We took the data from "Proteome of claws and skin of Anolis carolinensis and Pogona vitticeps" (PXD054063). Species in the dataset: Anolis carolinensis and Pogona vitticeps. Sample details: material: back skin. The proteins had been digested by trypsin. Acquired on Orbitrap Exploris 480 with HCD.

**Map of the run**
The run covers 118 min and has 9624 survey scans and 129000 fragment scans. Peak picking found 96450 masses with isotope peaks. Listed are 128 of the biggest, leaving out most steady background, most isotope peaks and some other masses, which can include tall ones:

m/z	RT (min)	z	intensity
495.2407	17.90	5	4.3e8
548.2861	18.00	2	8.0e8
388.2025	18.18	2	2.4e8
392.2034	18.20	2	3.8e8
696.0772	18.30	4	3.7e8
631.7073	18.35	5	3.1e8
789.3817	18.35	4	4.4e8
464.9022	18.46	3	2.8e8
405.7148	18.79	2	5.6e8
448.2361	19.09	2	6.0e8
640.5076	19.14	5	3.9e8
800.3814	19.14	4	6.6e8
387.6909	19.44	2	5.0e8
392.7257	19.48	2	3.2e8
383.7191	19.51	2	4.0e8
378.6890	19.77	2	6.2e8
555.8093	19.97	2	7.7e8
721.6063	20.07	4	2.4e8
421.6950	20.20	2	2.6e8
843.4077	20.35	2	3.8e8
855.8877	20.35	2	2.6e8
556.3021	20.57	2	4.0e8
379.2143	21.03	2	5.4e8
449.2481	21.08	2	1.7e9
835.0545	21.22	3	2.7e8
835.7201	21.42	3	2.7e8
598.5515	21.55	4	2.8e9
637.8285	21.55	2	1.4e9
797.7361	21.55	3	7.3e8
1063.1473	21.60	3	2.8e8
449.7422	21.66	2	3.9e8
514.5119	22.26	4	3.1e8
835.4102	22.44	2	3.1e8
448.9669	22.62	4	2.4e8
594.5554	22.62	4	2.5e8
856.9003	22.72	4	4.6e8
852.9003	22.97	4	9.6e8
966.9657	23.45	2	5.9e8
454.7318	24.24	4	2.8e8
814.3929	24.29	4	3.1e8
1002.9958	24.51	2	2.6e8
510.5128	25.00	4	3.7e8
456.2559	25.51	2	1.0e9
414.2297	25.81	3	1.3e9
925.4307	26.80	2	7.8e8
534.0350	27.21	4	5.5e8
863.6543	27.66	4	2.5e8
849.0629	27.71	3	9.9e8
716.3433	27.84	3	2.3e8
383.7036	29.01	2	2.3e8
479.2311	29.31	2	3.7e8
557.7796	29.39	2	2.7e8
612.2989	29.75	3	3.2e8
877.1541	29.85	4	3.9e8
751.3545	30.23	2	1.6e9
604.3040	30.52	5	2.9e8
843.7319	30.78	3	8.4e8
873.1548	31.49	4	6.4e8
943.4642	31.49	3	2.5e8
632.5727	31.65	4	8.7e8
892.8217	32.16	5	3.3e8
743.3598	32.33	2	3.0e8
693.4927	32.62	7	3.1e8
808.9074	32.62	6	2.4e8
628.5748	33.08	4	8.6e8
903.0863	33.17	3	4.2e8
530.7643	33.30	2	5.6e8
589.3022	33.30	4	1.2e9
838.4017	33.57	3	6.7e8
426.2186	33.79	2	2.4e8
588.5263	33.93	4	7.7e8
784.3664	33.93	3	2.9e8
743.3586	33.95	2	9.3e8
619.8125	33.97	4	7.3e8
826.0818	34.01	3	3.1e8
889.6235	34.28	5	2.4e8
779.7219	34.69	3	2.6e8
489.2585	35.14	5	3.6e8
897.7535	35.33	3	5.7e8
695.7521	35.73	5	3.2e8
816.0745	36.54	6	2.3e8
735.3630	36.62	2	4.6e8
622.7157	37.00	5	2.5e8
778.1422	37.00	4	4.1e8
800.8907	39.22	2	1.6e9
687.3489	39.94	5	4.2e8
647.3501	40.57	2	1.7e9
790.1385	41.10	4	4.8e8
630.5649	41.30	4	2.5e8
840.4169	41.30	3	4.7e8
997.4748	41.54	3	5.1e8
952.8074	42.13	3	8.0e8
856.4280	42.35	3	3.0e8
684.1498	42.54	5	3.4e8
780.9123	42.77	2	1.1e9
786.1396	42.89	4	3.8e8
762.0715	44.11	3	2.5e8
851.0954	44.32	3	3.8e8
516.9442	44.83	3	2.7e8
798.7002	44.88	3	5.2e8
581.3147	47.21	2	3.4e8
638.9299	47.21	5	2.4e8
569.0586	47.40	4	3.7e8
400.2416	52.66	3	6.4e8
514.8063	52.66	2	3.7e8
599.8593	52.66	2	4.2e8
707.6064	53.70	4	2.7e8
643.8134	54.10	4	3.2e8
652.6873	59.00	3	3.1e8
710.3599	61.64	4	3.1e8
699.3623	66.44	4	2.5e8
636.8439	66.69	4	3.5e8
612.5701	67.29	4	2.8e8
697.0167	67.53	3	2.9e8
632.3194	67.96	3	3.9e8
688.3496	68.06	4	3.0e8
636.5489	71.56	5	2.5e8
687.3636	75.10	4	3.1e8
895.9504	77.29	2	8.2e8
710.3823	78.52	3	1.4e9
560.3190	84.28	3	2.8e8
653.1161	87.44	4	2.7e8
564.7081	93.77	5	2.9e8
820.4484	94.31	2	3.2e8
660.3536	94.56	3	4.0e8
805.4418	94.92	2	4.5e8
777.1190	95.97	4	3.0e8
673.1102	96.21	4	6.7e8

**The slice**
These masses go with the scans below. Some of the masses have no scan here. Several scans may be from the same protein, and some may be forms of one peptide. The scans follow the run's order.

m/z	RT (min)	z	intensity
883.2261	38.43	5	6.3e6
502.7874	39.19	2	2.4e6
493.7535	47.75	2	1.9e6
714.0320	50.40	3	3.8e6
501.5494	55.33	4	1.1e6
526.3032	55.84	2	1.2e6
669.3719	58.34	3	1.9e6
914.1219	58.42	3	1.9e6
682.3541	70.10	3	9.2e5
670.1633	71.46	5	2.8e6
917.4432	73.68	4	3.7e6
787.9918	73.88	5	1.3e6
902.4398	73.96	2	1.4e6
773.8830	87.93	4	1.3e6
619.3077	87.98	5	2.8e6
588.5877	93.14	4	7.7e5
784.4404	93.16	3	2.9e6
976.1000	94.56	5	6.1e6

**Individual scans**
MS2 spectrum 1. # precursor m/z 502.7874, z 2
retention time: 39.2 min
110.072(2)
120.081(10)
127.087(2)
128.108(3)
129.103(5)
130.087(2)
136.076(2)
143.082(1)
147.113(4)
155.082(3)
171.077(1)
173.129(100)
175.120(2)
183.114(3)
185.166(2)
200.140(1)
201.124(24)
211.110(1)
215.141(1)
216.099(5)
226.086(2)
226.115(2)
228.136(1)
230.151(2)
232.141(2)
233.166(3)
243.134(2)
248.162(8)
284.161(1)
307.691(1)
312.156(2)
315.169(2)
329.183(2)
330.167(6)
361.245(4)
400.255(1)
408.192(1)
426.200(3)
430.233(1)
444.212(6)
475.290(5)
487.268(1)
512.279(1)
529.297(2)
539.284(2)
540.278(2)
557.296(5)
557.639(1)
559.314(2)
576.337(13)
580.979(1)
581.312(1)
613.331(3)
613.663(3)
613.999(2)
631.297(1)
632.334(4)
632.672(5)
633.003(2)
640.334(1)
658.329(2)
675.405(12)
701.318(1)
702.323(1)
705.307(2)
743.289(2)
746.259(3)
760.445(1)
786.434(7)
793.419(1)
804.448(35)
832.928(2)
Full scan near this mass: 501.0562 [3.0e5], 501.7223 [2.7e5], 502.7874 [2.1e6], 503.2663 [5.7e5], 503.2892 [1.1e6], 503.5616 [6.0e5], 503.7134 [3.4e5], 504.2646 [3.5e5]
Annotation:
mz,ion
129.103,y1-H2O
130.087,y1-NH3
147.113,y1
173.129,a2
183.114,b2-H2O
200.140,int(NI-CO)
201.124,b2
215.141,int(IT)
216.099,int(TN)
228.136,int(NI)
230.151,y2-H2O
243.134,int(LE)
248.162,y2
312.156,b3-H2O
315.169,int(VTN)
329.183,int(TNI)
330.167,b3
361.245,y3
430.233,int(TNIT)
444.212,int(EVTN)
475.290,y4
512.279,b5-H2O
559.314,y5-NH3
576.337,y5
675.405,y6
786.434,y7-H2O
804.448,y7
Plausible peptides: {"SLEVTNITK": 0.50, "SIEVTNITK": 0.50}
Mass alone cannot separate the I and L versions.

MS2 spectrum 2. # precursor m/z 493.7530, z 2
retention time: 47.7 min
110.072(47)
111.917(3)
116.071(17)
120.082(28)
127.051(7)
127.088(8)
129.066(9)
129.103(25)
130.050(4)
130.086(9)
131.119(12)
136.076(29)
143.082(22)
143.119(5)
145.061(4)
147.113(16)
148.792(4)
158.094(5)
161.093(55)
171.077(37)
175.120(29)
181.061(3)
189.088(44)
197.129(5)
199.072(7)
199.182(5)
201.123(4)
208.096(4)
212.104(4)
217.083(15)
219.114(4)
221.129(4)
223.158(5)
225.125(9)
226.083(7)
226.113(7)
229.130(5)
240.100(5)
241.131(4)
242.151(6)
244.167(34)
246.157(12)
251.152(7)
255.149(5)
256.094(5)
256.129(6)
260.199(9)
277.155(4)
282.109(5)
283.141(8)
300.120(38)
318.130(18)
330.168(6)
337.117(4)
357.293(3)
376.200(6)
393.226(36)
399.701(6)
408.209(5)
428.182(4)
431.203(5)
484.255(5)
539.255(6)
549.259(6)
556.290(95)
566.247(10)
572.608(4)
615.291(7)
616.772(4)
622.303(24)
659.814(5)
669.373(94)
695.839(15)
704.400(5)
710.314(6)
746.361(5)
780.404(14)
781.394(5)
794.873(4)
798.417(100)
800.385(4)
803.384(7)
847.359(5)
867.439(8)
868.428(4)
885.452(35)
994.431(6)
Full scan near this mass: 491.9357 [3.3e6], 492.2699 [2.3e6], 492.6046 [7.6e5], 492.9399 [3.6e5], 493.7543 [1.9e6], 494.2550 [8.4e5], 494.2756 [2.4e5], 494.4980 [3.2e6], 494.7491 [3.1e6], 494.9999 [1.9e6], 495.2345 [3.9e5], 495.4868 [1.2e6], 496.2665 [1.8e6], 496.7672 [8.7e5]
Annotation:
mz,ion
120.082,F immonium
136.076,Y immonium
158.094,y1-NH3
161.093,a2
171.077,b2-H2O
175.120,y1
189.088,b2
199.072,int(SE-H2O)
217.083,int(SE)
219.114,int(FA)
229.130,y2-NH3
246.157,y2
277.155,int(LY)
300.120,b3-H2O
318.130,b3
330.168,int(SEL)
376.200,y3-NH3
393.226,y3
556.290,y4
669.373,y5
780.404,y6-H2O
781.394,y6-NH3
798.417,y6
867.439,y7-H2O
868.428,y7-NH3
885.452,y7
Plausible peptides: {"TSELYFAR": 0.99}

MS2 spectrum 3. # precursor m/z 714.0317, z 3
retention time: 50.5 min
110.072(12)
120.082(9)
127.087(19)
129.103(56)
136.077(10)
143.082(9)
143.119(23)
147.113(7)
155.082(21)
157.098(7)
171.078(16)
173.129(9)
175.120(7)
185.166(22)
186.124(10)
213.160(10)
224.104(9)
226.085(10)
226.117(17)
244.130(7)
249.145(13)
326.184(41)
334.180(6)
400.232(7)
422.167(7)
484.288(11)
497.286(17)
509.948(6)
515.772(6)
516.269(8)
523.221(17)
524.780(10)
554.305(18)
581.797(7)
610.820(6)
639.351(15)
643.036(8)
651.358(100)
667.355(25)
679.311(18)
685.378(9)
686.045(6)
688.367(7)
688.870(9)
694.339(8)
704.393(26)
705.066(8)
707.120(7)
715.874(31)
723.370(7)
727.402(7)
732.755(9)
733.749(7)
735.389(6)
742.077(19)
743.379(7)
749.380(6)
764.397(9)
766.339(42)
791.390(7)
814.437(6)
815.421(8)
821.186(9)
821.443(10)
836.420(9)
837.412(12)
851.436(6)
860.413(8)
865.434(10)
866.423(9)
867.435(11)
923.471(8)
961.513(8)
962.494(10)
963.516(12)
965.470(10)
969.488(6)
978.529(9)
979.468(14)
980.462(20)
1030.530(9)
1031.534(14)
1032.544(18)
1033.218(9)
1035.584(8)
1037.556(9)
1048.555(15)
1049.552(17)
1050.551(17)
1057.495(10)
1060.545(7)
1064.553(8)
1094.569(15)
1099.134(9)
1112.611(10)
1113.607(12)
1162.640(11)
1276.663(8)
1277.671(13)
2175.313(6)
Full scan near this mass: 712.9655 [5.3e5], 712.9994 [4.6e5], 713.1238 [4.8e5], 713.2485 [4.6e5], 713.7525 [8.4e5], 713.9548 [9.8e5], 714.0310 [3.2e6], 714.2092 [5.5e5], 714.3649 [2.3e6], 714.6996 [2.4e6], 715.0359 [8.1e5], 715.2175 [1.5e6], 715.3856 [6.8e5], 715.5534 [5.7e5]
Annotation:
mz,ion
129.103,y1-H2O
147.113,y1
185.166,a2
213.160,b2
244.130,y2-H2O
422.167,y3
484.288,b4
515.772,b10-H2O^2
516.269,b10-NH3^2
523.221,y4
524.780,b10^2
679.311,y6
694.339,y13-H2O^2
766.339,y7
851.436,b17-NH3^2
961.513,b9
979.468,y9
1030.530,b10-H2O
1031.534,b10-NH3
1048.555,b10
1049.552,b10 13C
1050.551,b10 13C2
Plausible peptides: {"VLDRPGPPESINVSGVTC[Carbamidomethyl]DK": 0.99}

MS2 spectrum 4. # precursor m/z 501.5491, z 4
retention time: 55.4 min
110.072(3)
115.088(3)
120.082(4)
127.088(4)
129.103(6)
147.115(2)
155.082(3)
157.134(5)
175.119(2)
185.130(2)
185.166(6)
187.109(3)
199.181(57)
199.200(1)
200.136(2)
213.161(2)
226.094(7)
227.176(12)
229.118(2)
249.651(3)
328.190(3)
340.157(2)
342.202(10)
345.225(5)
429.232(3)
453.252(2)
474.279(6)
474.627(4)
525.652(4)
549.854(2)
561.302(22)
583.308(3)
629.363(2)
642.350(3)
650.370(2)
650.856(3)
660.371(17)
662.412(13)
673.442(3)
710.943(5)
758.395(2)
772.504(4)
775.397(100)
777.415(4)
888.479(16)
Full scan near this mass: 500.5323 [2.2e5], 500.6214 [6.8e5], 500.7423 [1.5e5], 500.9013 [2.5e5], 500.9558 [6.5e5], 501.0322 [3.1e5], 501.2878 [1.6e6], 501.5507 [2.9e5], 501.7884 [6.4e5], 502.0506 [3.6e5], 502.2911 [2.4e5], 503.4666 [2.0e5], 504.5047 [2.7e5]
Annotation:
mz,ion
129.103,y1-H2O
147.115,y1
185.166,a2
200.136,y3-NH3^2
213.161,b2
328.190,b3
429.232,b4
525.652,y14^3
549.854,y9^2
583.308,b6
662.412,y11^2
673.442,y5
710.943,y12^2
772.504,y6
777.415,b8
Plausible peptides: {"VLDTPGPPQNLVVKEIRK": 0.99}

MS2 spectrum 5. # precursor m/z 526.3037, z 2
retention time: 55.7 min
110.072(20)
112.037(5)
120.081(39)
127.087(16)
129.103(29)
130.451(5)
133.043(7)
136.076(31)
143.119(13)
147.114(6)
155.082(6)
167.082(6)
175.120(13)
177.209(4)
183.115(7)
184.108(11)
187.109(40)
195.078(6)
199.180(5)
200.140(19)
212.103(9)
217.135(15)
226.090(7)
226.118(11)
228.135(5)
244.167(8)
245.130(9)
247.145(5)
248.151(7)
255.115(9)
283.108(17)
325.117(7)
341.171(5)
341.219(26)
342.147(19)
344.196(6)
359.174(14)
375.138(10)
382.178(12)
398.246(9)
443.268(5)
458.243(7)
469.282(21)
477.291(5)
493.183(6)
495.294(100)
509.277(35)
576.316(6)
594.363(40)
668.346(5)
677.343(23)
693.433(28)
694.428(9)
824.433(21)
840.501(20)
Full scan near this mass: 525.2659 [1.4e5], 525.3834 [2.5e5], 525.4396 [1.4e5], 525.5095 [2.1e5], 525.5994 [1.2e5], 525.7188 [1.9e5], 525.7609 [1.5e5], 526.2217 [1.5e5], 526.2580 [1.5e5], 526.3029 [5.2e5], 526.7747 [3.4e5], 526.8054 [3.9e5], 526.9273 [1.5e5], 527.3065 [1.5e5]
Annotation:
mz,ion
120.081,F immonium
127.087,int(PG-CO)
129.103,y1-H2O
147.114,y1
155.082,int(PG)
184.108,a2
195.078,b2-NH3
212.103,b2
217.135,int(PF-CO)
244.167,y2
245.130,int(PF)
247.145,int(FV)
248.151,y5^2
341.219,y3
342.147,b3-NH3
344.196,int(PFV)
359.174,b3
398.246,y4
443.268,int(PFVV)
458.243,b4
469.282,y9^2
495.294,y5
594.363,y6
693.433,y7
840.501,y8
Plausible peptides: {"NPFVVPGPPK": 0.99}

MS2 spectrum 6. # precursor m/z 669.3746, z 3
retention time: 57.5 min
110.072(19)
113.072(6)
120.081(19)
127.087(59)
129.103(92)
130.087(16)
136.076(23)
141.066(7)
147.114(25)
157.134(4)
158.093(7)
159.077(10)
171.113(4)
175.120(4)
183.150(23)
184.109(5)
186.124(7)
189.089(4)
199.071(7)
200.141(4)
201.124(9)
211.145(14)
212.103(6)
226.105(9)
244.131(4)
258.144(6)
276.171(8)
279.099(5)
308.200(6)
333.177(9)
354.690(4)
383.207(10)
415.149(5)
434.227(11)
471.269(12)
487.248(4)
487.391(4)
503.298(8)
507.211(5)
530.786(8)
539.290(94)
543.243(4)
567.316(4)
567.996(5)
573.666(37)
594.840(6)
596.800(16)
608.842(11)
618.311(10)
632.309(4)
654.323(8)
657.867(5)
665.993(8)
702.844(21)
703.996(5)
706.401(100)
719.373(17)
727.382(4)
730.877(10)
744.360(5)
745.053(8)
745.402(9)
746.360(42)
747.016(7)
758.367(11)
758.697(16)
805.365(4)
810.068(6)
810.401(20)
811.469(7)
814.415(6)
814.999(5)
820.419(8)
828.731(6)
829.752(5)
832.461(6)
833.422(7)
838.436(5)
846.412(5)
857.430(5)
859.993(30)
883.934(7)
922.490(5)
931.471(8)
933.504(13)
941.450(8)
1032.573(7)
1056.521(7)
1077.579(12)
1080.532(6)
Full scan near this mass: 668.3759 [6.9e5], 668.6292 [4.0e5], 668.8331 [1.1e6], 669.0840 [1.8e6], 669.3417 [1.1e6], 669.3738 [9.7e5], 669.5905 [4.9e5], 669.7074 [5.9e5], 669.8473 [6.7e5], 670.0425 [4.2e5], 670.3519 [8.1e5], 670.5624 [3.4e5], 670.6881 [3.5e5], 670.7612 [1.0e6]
Annotation:
mz,ion
141.066,b2-H2O
158.093,y1-NH3
159.077,b2
175.120,y1
308.200,int(PPL)
503.298,y4
573.666,y16^3
657.867,y12^2
706.401,y13^2
719.373,y6
811.469,y15^2
832.461,y7
859.993,y16^2
933.504,y8
1032.573,y9
Plausible peptides: {"ASEPPLPPGKVTLTDVTQR": 0.99}

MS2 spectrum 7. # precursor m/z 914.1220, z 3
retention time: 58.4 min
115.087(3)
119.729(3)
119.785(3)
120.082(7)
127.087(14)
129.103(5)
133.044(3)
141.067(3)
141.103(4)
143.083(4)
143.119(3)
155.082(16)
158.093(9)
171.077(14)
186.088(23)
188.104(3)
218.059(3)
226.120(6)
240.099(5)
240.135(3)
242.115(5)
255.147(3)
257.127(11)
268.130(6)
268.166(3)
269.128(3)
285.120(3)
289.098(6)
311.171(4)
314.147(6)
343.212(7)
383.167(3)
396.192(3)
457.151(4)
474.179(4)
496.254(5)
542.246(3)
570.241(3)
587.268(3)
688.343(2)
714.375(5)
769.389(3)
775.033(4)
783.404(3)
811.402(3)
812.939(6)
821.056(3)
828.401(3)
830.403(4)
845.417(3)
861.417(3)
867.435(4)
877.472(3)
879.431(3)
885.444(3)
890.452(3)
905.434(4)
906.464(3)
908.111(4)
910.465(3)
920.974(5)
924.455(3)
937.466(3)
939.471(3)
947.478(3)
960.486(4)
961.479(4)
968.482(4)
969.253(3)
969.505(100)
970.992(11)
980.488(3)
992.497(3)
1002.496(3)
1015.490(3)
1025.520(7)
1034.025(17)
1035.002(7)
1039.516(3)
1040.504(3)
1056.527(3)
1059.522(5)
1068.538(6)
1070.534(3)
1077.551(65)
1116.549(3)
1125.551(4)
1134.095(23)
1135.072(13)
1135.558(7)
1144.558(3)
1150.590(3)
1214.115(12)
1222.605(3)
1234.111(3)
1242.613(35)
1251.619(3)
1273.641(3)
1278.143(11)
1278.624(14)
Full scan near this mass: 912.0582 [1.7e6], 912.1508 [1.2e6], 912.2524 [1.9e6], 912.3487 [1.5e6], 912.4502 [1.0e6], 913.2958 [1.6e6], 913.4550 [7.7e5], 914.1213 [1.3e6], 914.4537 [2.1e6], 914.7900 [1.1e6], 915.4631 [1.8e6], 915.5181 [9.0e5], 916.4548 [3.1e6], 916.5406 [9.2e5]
Annotation:
mz,ion
115.087,int(AA-CO)
127.087,int(GP-CO)
133.044,C(cam) immonium
143.083,int(AA)
155.082,int(GP)
158.093,a2
186.088,b2
218.059,int(GC[Carbamidomethyl])
240.099,b3-NH3
255.147,y2-NH3
257.127,b3
268.166,int(GPI)
289.098,int(AGC[Carbamidomethyl])
314.147,b4
343.212,y3
457.151,b5-NH3
474.179,b5
570.241,b6-NH3
587.268,b6
714.375,y6
811.402,y7-H2O
812.939,y15^2
877.472,y16^2
908.111,precursor-H2O^3
920.974,y17^2
947.478,b19-H2O^2
960.486,y18-H2O^2
968.482,y8-NH3
969.505,y18^2
1025.520,y19-NH3^2
1034.025,y19^2
1039.516,y9-NH3
1056.527,y9
1068.538,y20-H2O^2
1077.551,y20^2
1125.551,y21-NH3^2
1134.095,y21^2
1214.115,y22^2
1234.111,y23-NH3^2
1242.613,y23^2
1278.143,y24^2
Plausible peptides: {"NAAGC[Carbamidomethyl]ISEPSESTGPIIARDEIEAPR": 0.99}

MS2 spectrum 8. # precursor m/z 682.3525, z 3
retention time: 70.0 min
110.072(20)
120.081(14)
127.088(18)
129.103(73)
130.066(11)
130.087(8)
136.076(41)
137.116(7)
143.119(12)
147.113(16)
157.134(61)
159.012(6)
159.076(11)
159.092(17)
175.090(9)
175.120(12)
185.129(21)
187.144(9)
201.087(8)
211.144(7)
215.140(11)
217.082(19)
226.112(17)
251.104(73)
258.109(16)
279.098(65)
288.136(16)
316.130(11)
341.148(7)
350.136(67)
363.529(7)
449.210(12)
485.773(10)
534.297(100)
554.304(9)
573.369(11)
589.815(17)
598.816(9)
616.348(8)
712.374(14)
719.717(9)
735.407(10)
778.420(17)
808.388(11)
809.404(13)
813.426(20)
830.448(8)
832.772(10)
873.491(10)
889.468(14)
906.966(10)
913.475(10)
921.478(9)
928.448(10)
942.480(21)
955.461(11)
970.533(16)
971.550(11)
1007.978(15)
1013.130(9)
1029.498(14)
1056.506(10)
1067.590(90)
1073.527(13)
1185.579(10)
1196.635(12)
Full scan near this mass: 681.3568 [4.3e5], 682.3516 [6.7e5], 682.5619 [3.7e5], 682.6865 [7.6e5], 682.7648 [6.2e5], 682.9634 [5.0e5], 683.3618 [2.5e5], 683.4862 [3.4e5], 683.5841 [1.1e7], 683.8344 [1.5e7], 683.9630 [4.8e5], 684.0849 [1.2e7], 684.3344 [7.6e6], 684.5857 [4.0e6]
Annotation:
mz,ion
129.103,y1-H2O
130.087,y1-NH3
136.076,Y immonium
147.113,y1
159.092,W immonium
187.144,int(LT-CO)
215.140,int(LT)
251.104,a2
279.098,b2
288.136,int(TW)
316.130,int(WE)
350.136,b3
449.210,b4
485.773,y10^2
534.297,y11^2
573.369,y6
589.815,y12-H2O^2
598.816,y12^2
873.491,y9
970.533,y10
1067.590,y11
1196.635,y12
Plausible peptides: {"DYAVLTWEPPANDGGAKIK": 0.99}

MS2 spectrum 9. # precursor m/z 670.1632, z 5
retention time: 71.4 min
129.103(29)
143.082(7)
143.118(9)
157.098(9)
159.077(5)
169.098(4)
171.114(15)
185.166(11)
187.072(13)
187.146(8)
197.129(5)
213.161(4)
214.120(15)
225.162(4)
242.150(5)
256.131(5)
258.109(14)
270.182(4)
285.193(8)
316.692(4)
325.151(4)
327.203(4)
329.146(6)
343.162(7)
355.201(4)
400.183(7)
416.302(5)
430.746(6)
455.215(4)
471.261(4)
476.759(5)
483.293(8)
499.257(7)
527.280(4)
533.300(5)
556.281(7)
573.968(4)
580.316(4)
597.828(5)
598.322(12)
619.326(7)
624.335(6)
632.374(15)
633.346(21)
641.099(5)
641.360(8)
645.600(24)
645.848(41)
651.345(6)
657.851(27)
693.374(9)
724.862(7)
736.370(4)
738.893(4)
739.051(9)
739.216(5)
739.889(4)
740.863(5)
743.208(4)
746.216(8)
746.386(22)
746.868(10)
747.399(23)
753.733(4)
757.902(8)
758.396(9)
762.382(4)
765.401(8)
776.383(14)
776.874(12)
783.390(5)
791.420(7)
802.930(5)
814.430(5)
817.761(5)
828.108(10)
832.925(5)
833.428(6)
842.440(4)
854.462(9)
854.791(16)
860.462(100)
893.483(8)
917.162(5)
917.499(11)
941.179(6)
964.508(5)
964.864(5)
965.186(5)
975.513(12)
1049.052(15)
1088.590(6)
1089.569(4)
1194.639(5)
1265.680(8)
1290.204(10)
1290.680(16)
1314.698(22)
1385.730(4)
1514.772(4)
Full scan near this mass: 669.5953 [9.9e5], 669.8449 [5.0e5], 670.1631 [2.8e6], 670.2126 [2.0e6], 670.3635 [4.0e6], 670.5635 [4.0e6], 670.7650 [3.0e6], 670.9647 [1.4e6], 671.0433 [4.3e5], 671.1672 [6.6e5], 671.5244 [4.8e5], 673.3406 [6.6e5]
Annotation:
mz,ion
129.103,y1-H2O
143.082,int(AA)
143.118,a2
157.098,int(GV)
159.077,int(GT)
169.098,int(AP)
171.114,b2
187.072,int(GE)
197.129,int(VP)
214.120,int(GVG)
242.150,int(AAV)
256.131,int(PGT)
258.109,int(GEA)
270.182,b3
316.692,y5^2
327.203,b4
329.146,int(GEAA)
343.162,int(GVGE)
355.201,int(KPE)
416.302,y3
430.746,y7^2
455.215,int(PELD)
483.293,int(PGTVK)
527.280,b6
580.316,b7-H2O
598.322,b7
624.335,y16^3
632.374,y5
651.345,b8-H2O
657.851,y11^2
693.374,y12^2
738.893,b16^2
747.399,y6
753.733,b23^3
757.902,y13^2
791.420,b24^3
814.430,y14^2
828.108,y22^3
860.462,b18^2
893.483,y24^3
917.162,y25^3
917.499,y25^3 13C
964.508,y27^3
975.513,y8
1049.052,y18^2
1088.590,y9
1290.204,y23^2
1314.698,y11
1385.730,y12
1514.772,y13
Plausible peptides: {"IGVGEAAAVPGTVKPEDKLEAPELDIDSELRK": 0.99}

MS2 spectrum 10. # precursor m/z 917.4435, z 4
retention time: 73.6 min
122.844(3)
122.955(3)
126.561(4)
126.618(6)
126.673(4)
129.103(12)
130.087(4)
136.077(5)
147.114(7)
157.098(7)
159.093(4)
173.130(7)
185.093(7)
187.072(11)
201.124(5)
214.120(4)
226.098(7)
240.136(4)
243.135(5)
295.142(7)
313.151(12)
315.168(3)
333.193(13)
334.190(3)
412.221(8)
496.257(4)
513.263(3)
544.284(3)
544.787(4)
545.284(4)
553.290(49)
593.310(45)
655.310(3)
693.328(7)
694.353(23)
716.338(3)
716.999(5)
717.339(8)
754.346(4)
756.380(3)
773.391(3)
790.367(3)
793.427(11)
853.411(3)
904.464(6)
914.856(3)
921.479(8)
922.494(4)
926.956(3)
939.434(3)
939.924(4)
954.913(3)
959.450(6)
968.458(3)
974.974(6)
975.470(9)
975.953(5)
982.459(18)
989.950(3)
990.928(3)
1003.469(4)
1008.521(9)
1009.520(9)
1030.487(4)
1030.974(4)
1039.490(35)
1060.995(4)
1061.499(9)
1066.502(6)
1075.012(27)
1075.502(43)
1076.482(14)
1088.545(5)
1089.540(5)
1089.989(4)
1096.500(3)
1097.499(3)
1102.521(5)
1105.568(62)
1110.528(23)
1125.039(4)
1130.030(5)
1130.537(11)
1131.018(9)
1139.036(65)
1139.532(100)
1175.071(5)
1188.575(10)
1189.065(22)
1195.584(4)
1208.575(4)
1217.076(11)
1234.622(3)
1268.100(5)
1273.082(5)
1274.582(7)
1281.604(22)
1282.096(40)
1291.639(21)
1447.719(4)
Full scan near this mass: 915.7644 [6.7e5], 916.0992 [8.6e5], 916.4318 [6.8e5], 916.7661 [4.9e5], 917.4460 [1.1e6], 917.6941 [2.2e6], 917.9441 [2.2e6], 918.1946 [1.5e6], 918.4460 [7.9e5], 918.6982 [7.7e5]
Annotation:
mz,ion
129.103,y1-H2O
130.087,y1-NH3
136.077,Y immonium
147.114,y1
157.098,int(GV)
159.093,W immonium
173.130,a2
185.093,int(PS)
187.072,int(GE)
201.124,b2
214.120,int(GVG)
240.136,b3-H2O
295.142,int(PSQ-H2O)
313.151,int(PSQ)
315.168,int(SQV)
333.193,y2
412.221,int(PSQV)
496.257,y3
544.284,y9-H2O^2
544.787,y9-NH3^2
545.284,y9-NH3^2 13C
553.290,y9^2
593.310,y4
655.310,b17^3
693.328,b18^3
694.353,y5
716.338,b7
716.999,b19^3
717.339,b19^3 13C
793.427,y6
853.411,b8
904.464,y7-NH3
921.479,y7
982.459,b9
1008.521,y8
1009.520,y8 13C
1030.487,b18-H2O^2
1030.974,b18-NH3^2
1039.490,b18^2
1066.502,b19-NH3^2
1075.012,b19^2
1088.545,y9-NH3
1089.540,y9-NH3 13C
1105.568,y9
1110.528,b20^2
1130.030,b21-H2O^2
1130.537,b21-NH3^2
1139.036,b21^2
1139.532,b21^2 13C
1188.575,b22^2
1208.575,b23-NH3^2
1217.076,b23^2
1234.622,y10
1273.082,b24-NH3^2
1274.582,y11-NH3
1281.604,b24^2
1282.096,b24^2 13C
1291.639,y11
1447.719,y13
Plausible peptides: {"VTGLTEDHEYEFRVSAENAAGVGEPSQVTPYWK": 0.99}

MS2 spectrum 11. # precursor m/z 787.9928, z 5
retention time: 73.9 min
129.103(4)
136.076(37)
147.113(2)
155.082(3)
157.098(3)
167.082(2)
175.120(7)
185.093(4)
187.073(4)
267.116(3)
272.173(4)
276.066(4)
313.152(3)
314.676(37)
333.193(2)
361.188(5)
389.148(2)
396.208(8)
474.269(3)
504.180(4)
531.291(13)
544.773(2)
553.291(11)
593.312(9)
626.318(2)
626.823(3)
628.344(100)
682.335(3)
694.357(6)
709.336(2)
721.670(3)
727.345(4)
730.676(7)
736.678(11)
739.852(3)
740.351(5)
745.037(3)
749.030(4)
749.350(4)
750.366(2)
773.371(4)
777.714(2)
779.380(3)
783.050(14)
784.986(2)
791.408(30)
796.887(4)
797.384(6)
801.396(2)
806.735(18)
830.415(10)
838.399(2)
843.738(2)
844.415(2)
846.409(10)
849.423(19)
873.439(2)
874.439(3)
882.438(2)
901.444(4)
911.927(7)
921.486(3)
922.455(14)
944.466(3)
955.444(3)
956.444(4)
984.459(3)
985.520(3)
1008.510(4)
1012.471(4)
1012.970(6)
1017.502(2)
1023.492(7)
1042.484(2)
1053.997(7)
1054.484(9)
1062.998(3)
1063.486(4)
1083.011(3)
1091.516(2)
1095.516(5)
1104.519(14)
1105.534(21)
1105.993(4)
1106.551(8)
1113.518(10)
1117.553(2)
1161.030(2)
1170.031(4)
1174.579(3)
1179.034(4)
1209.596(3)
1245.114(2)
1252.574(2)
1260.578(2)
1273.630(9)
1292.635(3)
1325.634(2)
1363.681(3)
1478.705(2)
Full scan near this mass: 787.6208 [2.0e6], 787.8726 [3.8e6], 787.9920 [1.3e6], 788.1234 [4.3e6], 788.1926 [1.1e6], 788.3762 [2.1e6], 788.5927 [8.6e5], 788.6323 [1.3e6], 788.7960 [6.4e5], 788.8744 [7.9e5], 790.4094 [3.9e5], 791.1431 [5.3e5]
Relative to scan 10, the neutral mass is about 269.18 Da heavier. The peaks in common include scan 10's y1, y2, y4, y5, y7, y8 and y9^2. Shifted by that mass, divided by the ion's charge: that scan's b7 to 985.520 (b9 here), b17^3 to 745.037 (b19^3 here), b18^3 to 783.050 (b20^3 here), b19^2 to 1209.596 (b21^2 here), b19^3 to 806.735 (b21^3 here).
Annotation:
mz,ion
129.103,y1-H2O
136.076,Y immonium
147.113,y1
313.152,int(PSQ)
333.193,y2
544.773,y9-NH3^2
553.291,y9^2
593.312,y4
626.318,b11^2
626.823,b11^2 13C
694.357,y5
745.037,b19^3
783.050,b20^3
806.735,b21^3
830.415,b22^3
849.423,b23^3
882.438,b24^3
901.444,b25^3
921.486,y7
944.466,b26^3
984.459,y26^3
985.520,b9
1008.510,y8
1209.596,b21^2
1245.114,b22^2
1273.630,b23^2
Plausible peptides: {"LRVTGLTEDHEYEFRVSAENAAGVGEPSQVTPYWK": 0.90}

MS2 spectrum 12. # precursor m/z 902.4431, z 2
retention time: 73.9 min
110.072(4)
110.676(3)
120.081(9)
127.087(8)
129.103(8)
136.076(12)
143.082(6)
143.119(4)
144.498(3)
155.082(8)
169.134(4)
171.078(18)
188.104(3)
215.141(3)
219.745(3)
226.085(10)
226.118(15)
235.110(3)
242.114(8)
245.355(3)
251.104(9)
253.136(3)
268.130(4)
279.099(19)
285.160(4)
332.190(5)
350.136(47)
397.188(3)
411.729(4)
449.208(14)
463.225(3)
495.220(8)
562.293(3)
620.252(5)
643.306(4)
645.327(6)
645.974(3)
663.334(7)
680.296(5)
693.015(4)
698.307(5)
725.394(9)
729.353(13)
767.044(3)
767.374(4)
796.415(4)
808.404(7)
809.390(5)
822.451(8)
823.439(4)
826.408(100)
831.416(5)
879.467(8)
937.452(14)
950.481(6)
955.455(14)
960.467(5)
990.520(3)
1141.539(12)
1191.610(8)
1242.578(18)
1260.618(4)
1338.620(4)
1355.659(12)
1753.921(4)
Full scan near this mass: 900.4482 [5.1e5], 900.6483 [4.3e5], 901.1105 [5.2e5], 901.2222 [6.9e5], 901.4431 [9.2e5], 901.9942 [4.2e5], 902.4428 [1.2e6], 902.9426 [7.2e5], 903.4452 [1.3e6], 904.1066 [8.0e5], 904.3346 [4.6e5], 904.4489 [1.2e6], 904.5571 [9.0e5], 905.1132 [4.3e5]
Against scan 8, this peptide measures about 241.16 Da lighter. Recurring here: that scan's b2, b3 and b4. Shifted by that mass: that scan's y10 to 729.353 (y8 here), y11 to 826.408 (y9 here), y12 to 955.455 (y10 here).
Annotation:
mz,ion
129.103,y1-H2O
136.076,Y immonium
215.141,int(LT)
235.110,int(YA)
251.104,a2
279.099,b2
332.190,y4
350.136,b3
449.208,b4
495.220,int(PPAND)
562.293,b5
645.327,b6-H2O
663.334,b6
729.353,y8
808.404,y9-H2O
809.390,y9-NH3
826.408,y9
831.416,b7-H2O
937.452,y10-H2O
955.455,y10
1141.539,y11
1242.578,y12
1338.620,y13-NH3
1355.659,y13
Plausible peptides: {"DYAVLTWEPPANDGGAK": 0.90}

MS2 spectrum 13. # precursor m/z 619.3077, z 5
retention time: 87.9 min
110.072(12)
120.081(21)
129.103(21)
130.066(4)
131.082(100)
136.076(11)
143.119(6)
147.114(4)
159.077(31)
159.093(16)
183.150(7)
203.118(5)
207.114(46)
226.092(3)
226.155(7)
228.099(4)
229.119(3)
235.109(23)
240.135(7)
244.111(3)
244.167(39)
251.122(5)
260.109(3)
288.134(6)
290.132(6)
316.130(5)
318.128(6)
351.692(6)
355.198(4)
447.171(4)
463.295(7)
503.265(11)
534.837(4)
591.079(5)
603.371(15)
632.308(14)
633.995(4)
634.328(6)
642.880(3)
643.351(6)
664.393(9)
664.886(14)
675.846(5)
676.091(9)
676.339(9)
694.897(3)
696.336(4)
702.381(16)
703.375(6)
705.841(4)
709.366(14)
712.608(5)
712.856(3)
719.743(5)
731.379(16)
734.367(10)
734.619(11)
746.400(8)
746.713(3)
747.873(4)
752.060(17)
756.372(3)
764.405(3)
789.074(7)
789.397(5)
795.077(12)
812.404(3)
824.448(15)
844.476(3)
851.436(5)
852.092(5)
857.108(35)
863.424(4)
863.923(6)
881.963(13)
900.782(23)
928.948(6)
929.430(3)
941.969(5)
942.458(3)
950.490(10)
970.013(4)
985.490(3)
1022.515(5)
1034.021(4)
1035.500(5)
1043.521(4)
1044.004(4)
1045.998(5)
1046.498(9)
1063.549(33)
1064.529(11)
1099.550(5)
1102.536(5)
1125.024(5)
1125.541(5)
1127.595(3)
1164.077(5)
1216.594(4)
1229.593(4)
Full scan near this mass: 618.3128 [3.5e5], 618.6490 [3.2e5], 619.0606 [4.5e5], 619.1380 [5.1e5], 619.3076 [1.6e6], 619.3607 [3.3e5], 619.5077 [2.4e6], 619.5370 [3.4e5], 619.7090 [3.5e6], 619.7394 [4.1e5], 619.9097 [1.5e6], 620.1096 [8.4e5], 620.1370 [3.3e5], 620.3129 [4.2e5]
Annotation:
mz,ion
110.072,H immonium
120.081,F immonium
129.103,y1-H2O
131.082,a2
136.076,Y immonium
147.114,y1
159.077,b2
159.093,W immonium
207.114,int(SF-CO)
226.155,y2-H2O
228.099,b3-H2O
229.119,int(VE)
235.109,int(SF)
244.167,y2
260.109,int(MQ)
288.134,int(WE-CO)
290.132,int(MW-CO)
316.130,int(WE)
318.128,int(MW)
355.198,y3-NH3
447.171,int(MWE)
503.265,y4
632.308,y5
633.995,y17^3
634.328,y17^3 13C
709.366,y19^3
731.379,y6
752.060,y20^3
795.077,y21^3
824.448,y15^2
844.476,y7
857.108,y22^3
881.963,y16^2
900.782,y23^3
941.969,y17-NH3^2
950.490,y17^2
1063.549,y19^2
1064.529,y9
1125.024,b20^2
1127.595,y20^2
Plausible peptides: {"SASFMWEKPEHDGGSRILGYIVEMQPK": 0.99}

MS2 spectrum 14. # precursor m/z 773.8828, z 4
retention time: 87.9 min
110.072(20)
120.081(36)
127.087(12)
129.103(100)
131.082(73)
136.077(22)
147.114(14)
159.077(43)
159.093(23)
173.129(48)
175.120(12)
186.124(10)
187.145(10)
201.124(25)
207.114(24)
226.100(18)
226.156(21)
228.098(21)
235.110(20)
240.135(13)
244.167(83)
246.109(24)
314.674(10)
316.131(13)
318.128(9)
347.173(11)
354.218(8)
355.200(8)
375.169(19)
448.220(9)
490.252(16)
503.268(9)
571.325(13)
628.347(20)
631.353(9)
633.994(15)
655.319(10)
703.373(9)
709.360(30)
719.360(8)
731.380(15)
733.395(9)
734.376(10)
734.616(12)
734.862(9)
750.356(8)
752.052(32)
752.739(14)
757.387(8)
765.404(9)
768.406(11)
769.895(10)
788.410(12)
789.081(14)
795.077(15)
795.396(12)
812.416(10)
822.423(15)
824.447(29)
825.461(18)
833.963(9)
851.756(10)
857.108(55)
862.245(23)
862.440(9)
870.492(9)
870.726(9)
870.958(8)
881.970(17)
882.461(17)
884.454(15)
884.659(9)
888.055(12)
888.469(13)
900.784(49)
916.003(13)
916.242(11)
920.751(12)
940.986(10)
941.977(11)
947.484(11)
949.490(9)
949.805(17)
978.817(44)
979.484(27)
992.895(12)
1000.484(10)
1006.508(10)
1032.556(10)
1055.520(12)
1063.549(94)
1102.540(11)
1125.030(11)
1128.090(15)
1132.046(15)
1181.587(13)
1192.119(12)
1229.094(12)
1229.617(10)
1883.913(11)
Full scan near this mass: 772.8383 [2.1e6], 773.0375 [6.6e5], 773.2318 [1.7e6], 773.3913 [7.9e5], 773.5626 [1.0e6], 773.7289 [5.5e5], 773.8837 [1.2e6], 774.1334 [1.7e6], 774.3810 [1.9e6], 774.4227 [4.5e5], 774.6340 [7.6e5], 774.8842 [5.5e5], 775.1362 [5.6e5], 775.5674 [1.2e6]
The same neutral mass as scan 13, at another charge and at about the same time. Shared peaks include scan 13's y16^2, y17^3, y19^2, y19^3, y20^3, y21^3, y22^3 and y23^3.
Annotation:
mz,ion
110.072,H immonium
120.081,F immonium
129.103,y1-H2O
131.082,a2
136.077,Y immonium
147.114,y1
159.077,b2
159.093,W immonium
207.114,int(SF-CO)
226.156,y2-H2O
228.098,b3-H2O
235.110,int(SF)
244.167,y2
246.109,b3
316.131,int(WE)
318.128,int(MW)
355.200,y3-NH3
375.169,b4-H2O
503.268,y4
633.994,y17^3
709.360,y19^3
731.380,y6
750.356,b20^3
752.052,y20^3
795.077,y21^3
824.447,y15^2
857.108,y22^3
881.970,y16^2
900.784,y23^3
941.977,y17-NH3^2
949.805,y24^3
978.817,y25^3
1006.508,y18-NH3^2
1063.549,y19^2
1125.030,b20^2
1181.587,b21^2
1192.119,y21^2
Plausible peptides: {"SASFMWEKPEHDGGSRILGYIVEMQPK": 0.99}

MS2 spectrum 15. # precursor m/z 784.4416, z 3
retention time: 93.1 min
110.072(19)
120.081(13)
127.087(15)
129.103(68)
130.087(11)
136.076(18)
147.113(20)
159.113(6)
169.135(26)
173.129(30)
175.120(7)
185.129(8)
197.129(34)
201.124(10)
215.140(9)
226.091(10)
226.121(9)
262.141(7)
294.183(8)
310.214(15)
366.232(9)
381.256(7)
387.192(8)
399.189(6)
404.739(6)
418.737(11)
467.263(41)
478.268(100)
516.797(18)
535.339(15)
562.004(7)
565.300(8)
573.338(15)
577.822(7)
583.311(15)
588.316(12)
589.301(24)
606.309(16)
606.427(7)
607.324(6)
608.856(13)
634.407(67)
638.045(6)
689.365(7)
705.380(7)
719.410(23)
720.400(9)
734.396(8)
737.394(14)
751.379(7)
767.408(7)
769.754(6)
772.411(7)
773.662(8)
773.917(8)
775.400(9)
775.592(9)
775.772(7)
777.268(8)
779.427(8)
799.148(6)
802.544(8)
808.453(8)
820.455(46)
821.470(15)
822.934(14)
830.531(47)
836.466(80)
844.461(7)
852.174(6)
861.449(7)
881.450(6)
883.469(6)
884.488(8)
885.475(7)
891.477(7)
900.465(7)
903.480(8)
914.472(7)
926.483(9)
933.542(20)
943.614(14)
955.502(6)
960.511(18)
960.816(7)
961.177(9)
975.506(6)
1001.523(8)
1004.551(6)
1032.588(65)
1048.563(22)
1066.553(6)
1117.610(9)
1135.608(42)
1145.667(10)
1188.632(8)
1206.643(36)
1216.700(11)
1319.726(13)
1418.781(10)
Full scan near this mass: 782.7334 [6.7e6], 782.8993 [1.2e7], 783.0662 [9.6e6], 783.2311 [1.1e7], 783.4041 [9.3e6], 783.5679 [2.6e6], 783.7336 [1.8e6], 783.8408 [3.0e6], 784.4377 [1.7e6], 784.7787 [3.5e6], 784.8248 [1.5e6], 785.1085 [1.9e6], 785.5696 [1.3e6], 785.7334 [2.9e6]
Annotation:
mz,ion
120.081,F immonium
129.103,y1-H2O
130.087,y1-NH3
147.113,y1
169.135,int(VP-CO)
185.129,int(LA)
197.129,int(VP)
215.140,int(LT)
226.121,int(QP)
294.183,y2
310.214,int(PVI)
418.737,b8^2
467.263,b9^2
478.268,y4
516.797,b10^2
535.339,int(PRPLA)
573.338,b11^2
583.311,int(PVIASD)
588.316,y5-H2O
589.301,y5-NH3
608.856,b12^2
634.407,int(PRPLAV)
719.410,y6
737.394,b7
820.455,y7
836.466,b8
933.542,y8
1032.588,b10
1048.563,y9
1135.608,y10
1145.667,b11
1188.632,y11-H2O
1206.643,y11
1216.700,b12
1319.726,y12
1418.781,b14
Plausible peptides: {"SDPRPLAVPVIASDLTIQPSFK": 0.99}

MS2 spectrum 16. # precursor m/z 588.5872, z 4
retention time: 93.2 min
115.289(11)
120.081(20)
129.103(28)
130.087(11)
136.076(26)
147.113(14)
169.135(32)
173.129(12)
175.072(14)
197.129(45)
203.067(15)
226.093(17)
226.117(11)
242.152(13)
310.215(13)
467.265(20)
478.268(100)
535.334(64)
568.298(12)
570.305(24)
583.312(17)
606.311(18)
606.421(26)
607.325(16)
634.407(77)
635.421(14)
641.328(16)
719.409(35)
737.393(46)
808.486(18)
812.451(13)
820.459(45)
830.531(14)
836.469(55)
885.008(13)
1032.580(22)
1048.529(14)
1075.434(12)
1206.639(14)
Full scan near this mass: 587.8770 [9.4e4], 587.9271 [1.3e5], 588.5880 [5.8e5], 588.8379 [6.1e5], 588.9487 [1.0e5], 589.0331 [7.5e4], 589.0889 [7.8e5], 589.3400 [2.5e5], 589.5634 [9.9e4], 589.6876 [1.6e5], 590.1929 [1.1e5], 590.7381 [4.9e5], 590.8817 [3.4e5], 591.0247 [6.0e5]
Same neutral mass as scan 15, at another charge and at about the same time. Recurring here: that scan's b8, b9^2, b10, y1, y4, y6, y7 and y11.
Annotation:
mz,ion
120.081,F immonium
129.103,y1-H2O
130.087,y1-NH3
147.113,y1
169.135,int(VP-CO)
175.072,a2
197.129,int(VP)
203.067,b2
226.117,int(QP)
242.152,int(IQ)
310.215,int(PVI)
467.265,b9^2
478.268,y4
535.334,int(PRPLA)
568.298,y10^2
583.312,int(PVIASD)
634.407,int(PRPLAV)
719.409,y6
737.393,b7
820.459,y7
836.469,b8
1032.580,b10
1206.639,y11
Plausible peptides: {"SDPRPLAVPVIASDLTIQPSFK": 0.90}

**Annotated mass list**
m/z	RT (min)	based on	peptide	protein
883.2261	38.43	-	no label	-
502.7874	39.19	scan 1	SLEVTNITK (I or L uncertain)	TTN
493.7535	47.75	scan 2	TSELYFAR	TTN
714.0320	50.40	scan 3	VLDRPGPPESINVSGVTC[Carbamidomethyl]DK	TTN
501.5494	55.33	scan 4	VLDTPGPPQNLVVKEIRK	TTN
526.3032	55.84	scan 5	NPFVVPGPPK	TTN
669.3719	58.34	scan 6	ASEPPLPPGKVTLTDVTQR	TTN
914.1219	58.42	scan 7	NAAGC[Carbamidomethyl]ISEPSESTGPIIARDEIEAPR	TTN
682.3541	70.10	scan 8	DYAVLTWEPPANDGGAKIK	TTN
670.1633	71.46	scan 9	IGVGEAAAVPGTVKPEDKLEAPELDIDSELRK	TTN
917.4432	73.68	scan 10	VTGLTEDHEYEFRVSAENAAGVGEPSQVTPYWK	TTN
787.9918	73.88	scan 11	LRVTGLTEDHEYEFRVSAENAAGVGEPSQVTPYWK	TTN
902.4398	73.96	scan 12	DYAVLTWEPPANDGGAK	TTN
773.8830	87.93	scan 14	SASFMWEKPEHDGGSRILGYIVEMQPK	TTN
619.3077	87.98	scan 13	SASFMWEKPEHDGGSRILGYIVEMQPK	TTN
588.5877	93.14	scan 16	SDPRPLAVPVIASDLTIQPSFK	TTN
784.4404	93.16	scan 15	SDPRPLAVPVIASDLTIQPSFK	TTN
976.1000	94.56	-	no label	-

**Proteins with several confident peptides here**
- Scans 1, 2, 3, 4, 5, 6, 7, 8, 9, 10, 11, 12, 13, 14, 15 and 16: 14 peptides of Titin (TTN, A0ABM5EUM0). These scans cover residues 25789-25808, 25887-25905, 25951-25985, 26074-26105, 26185-26221, 26282-26327, 26367-26388, 26666-26673 and 26754-26779 of its 35318 residues.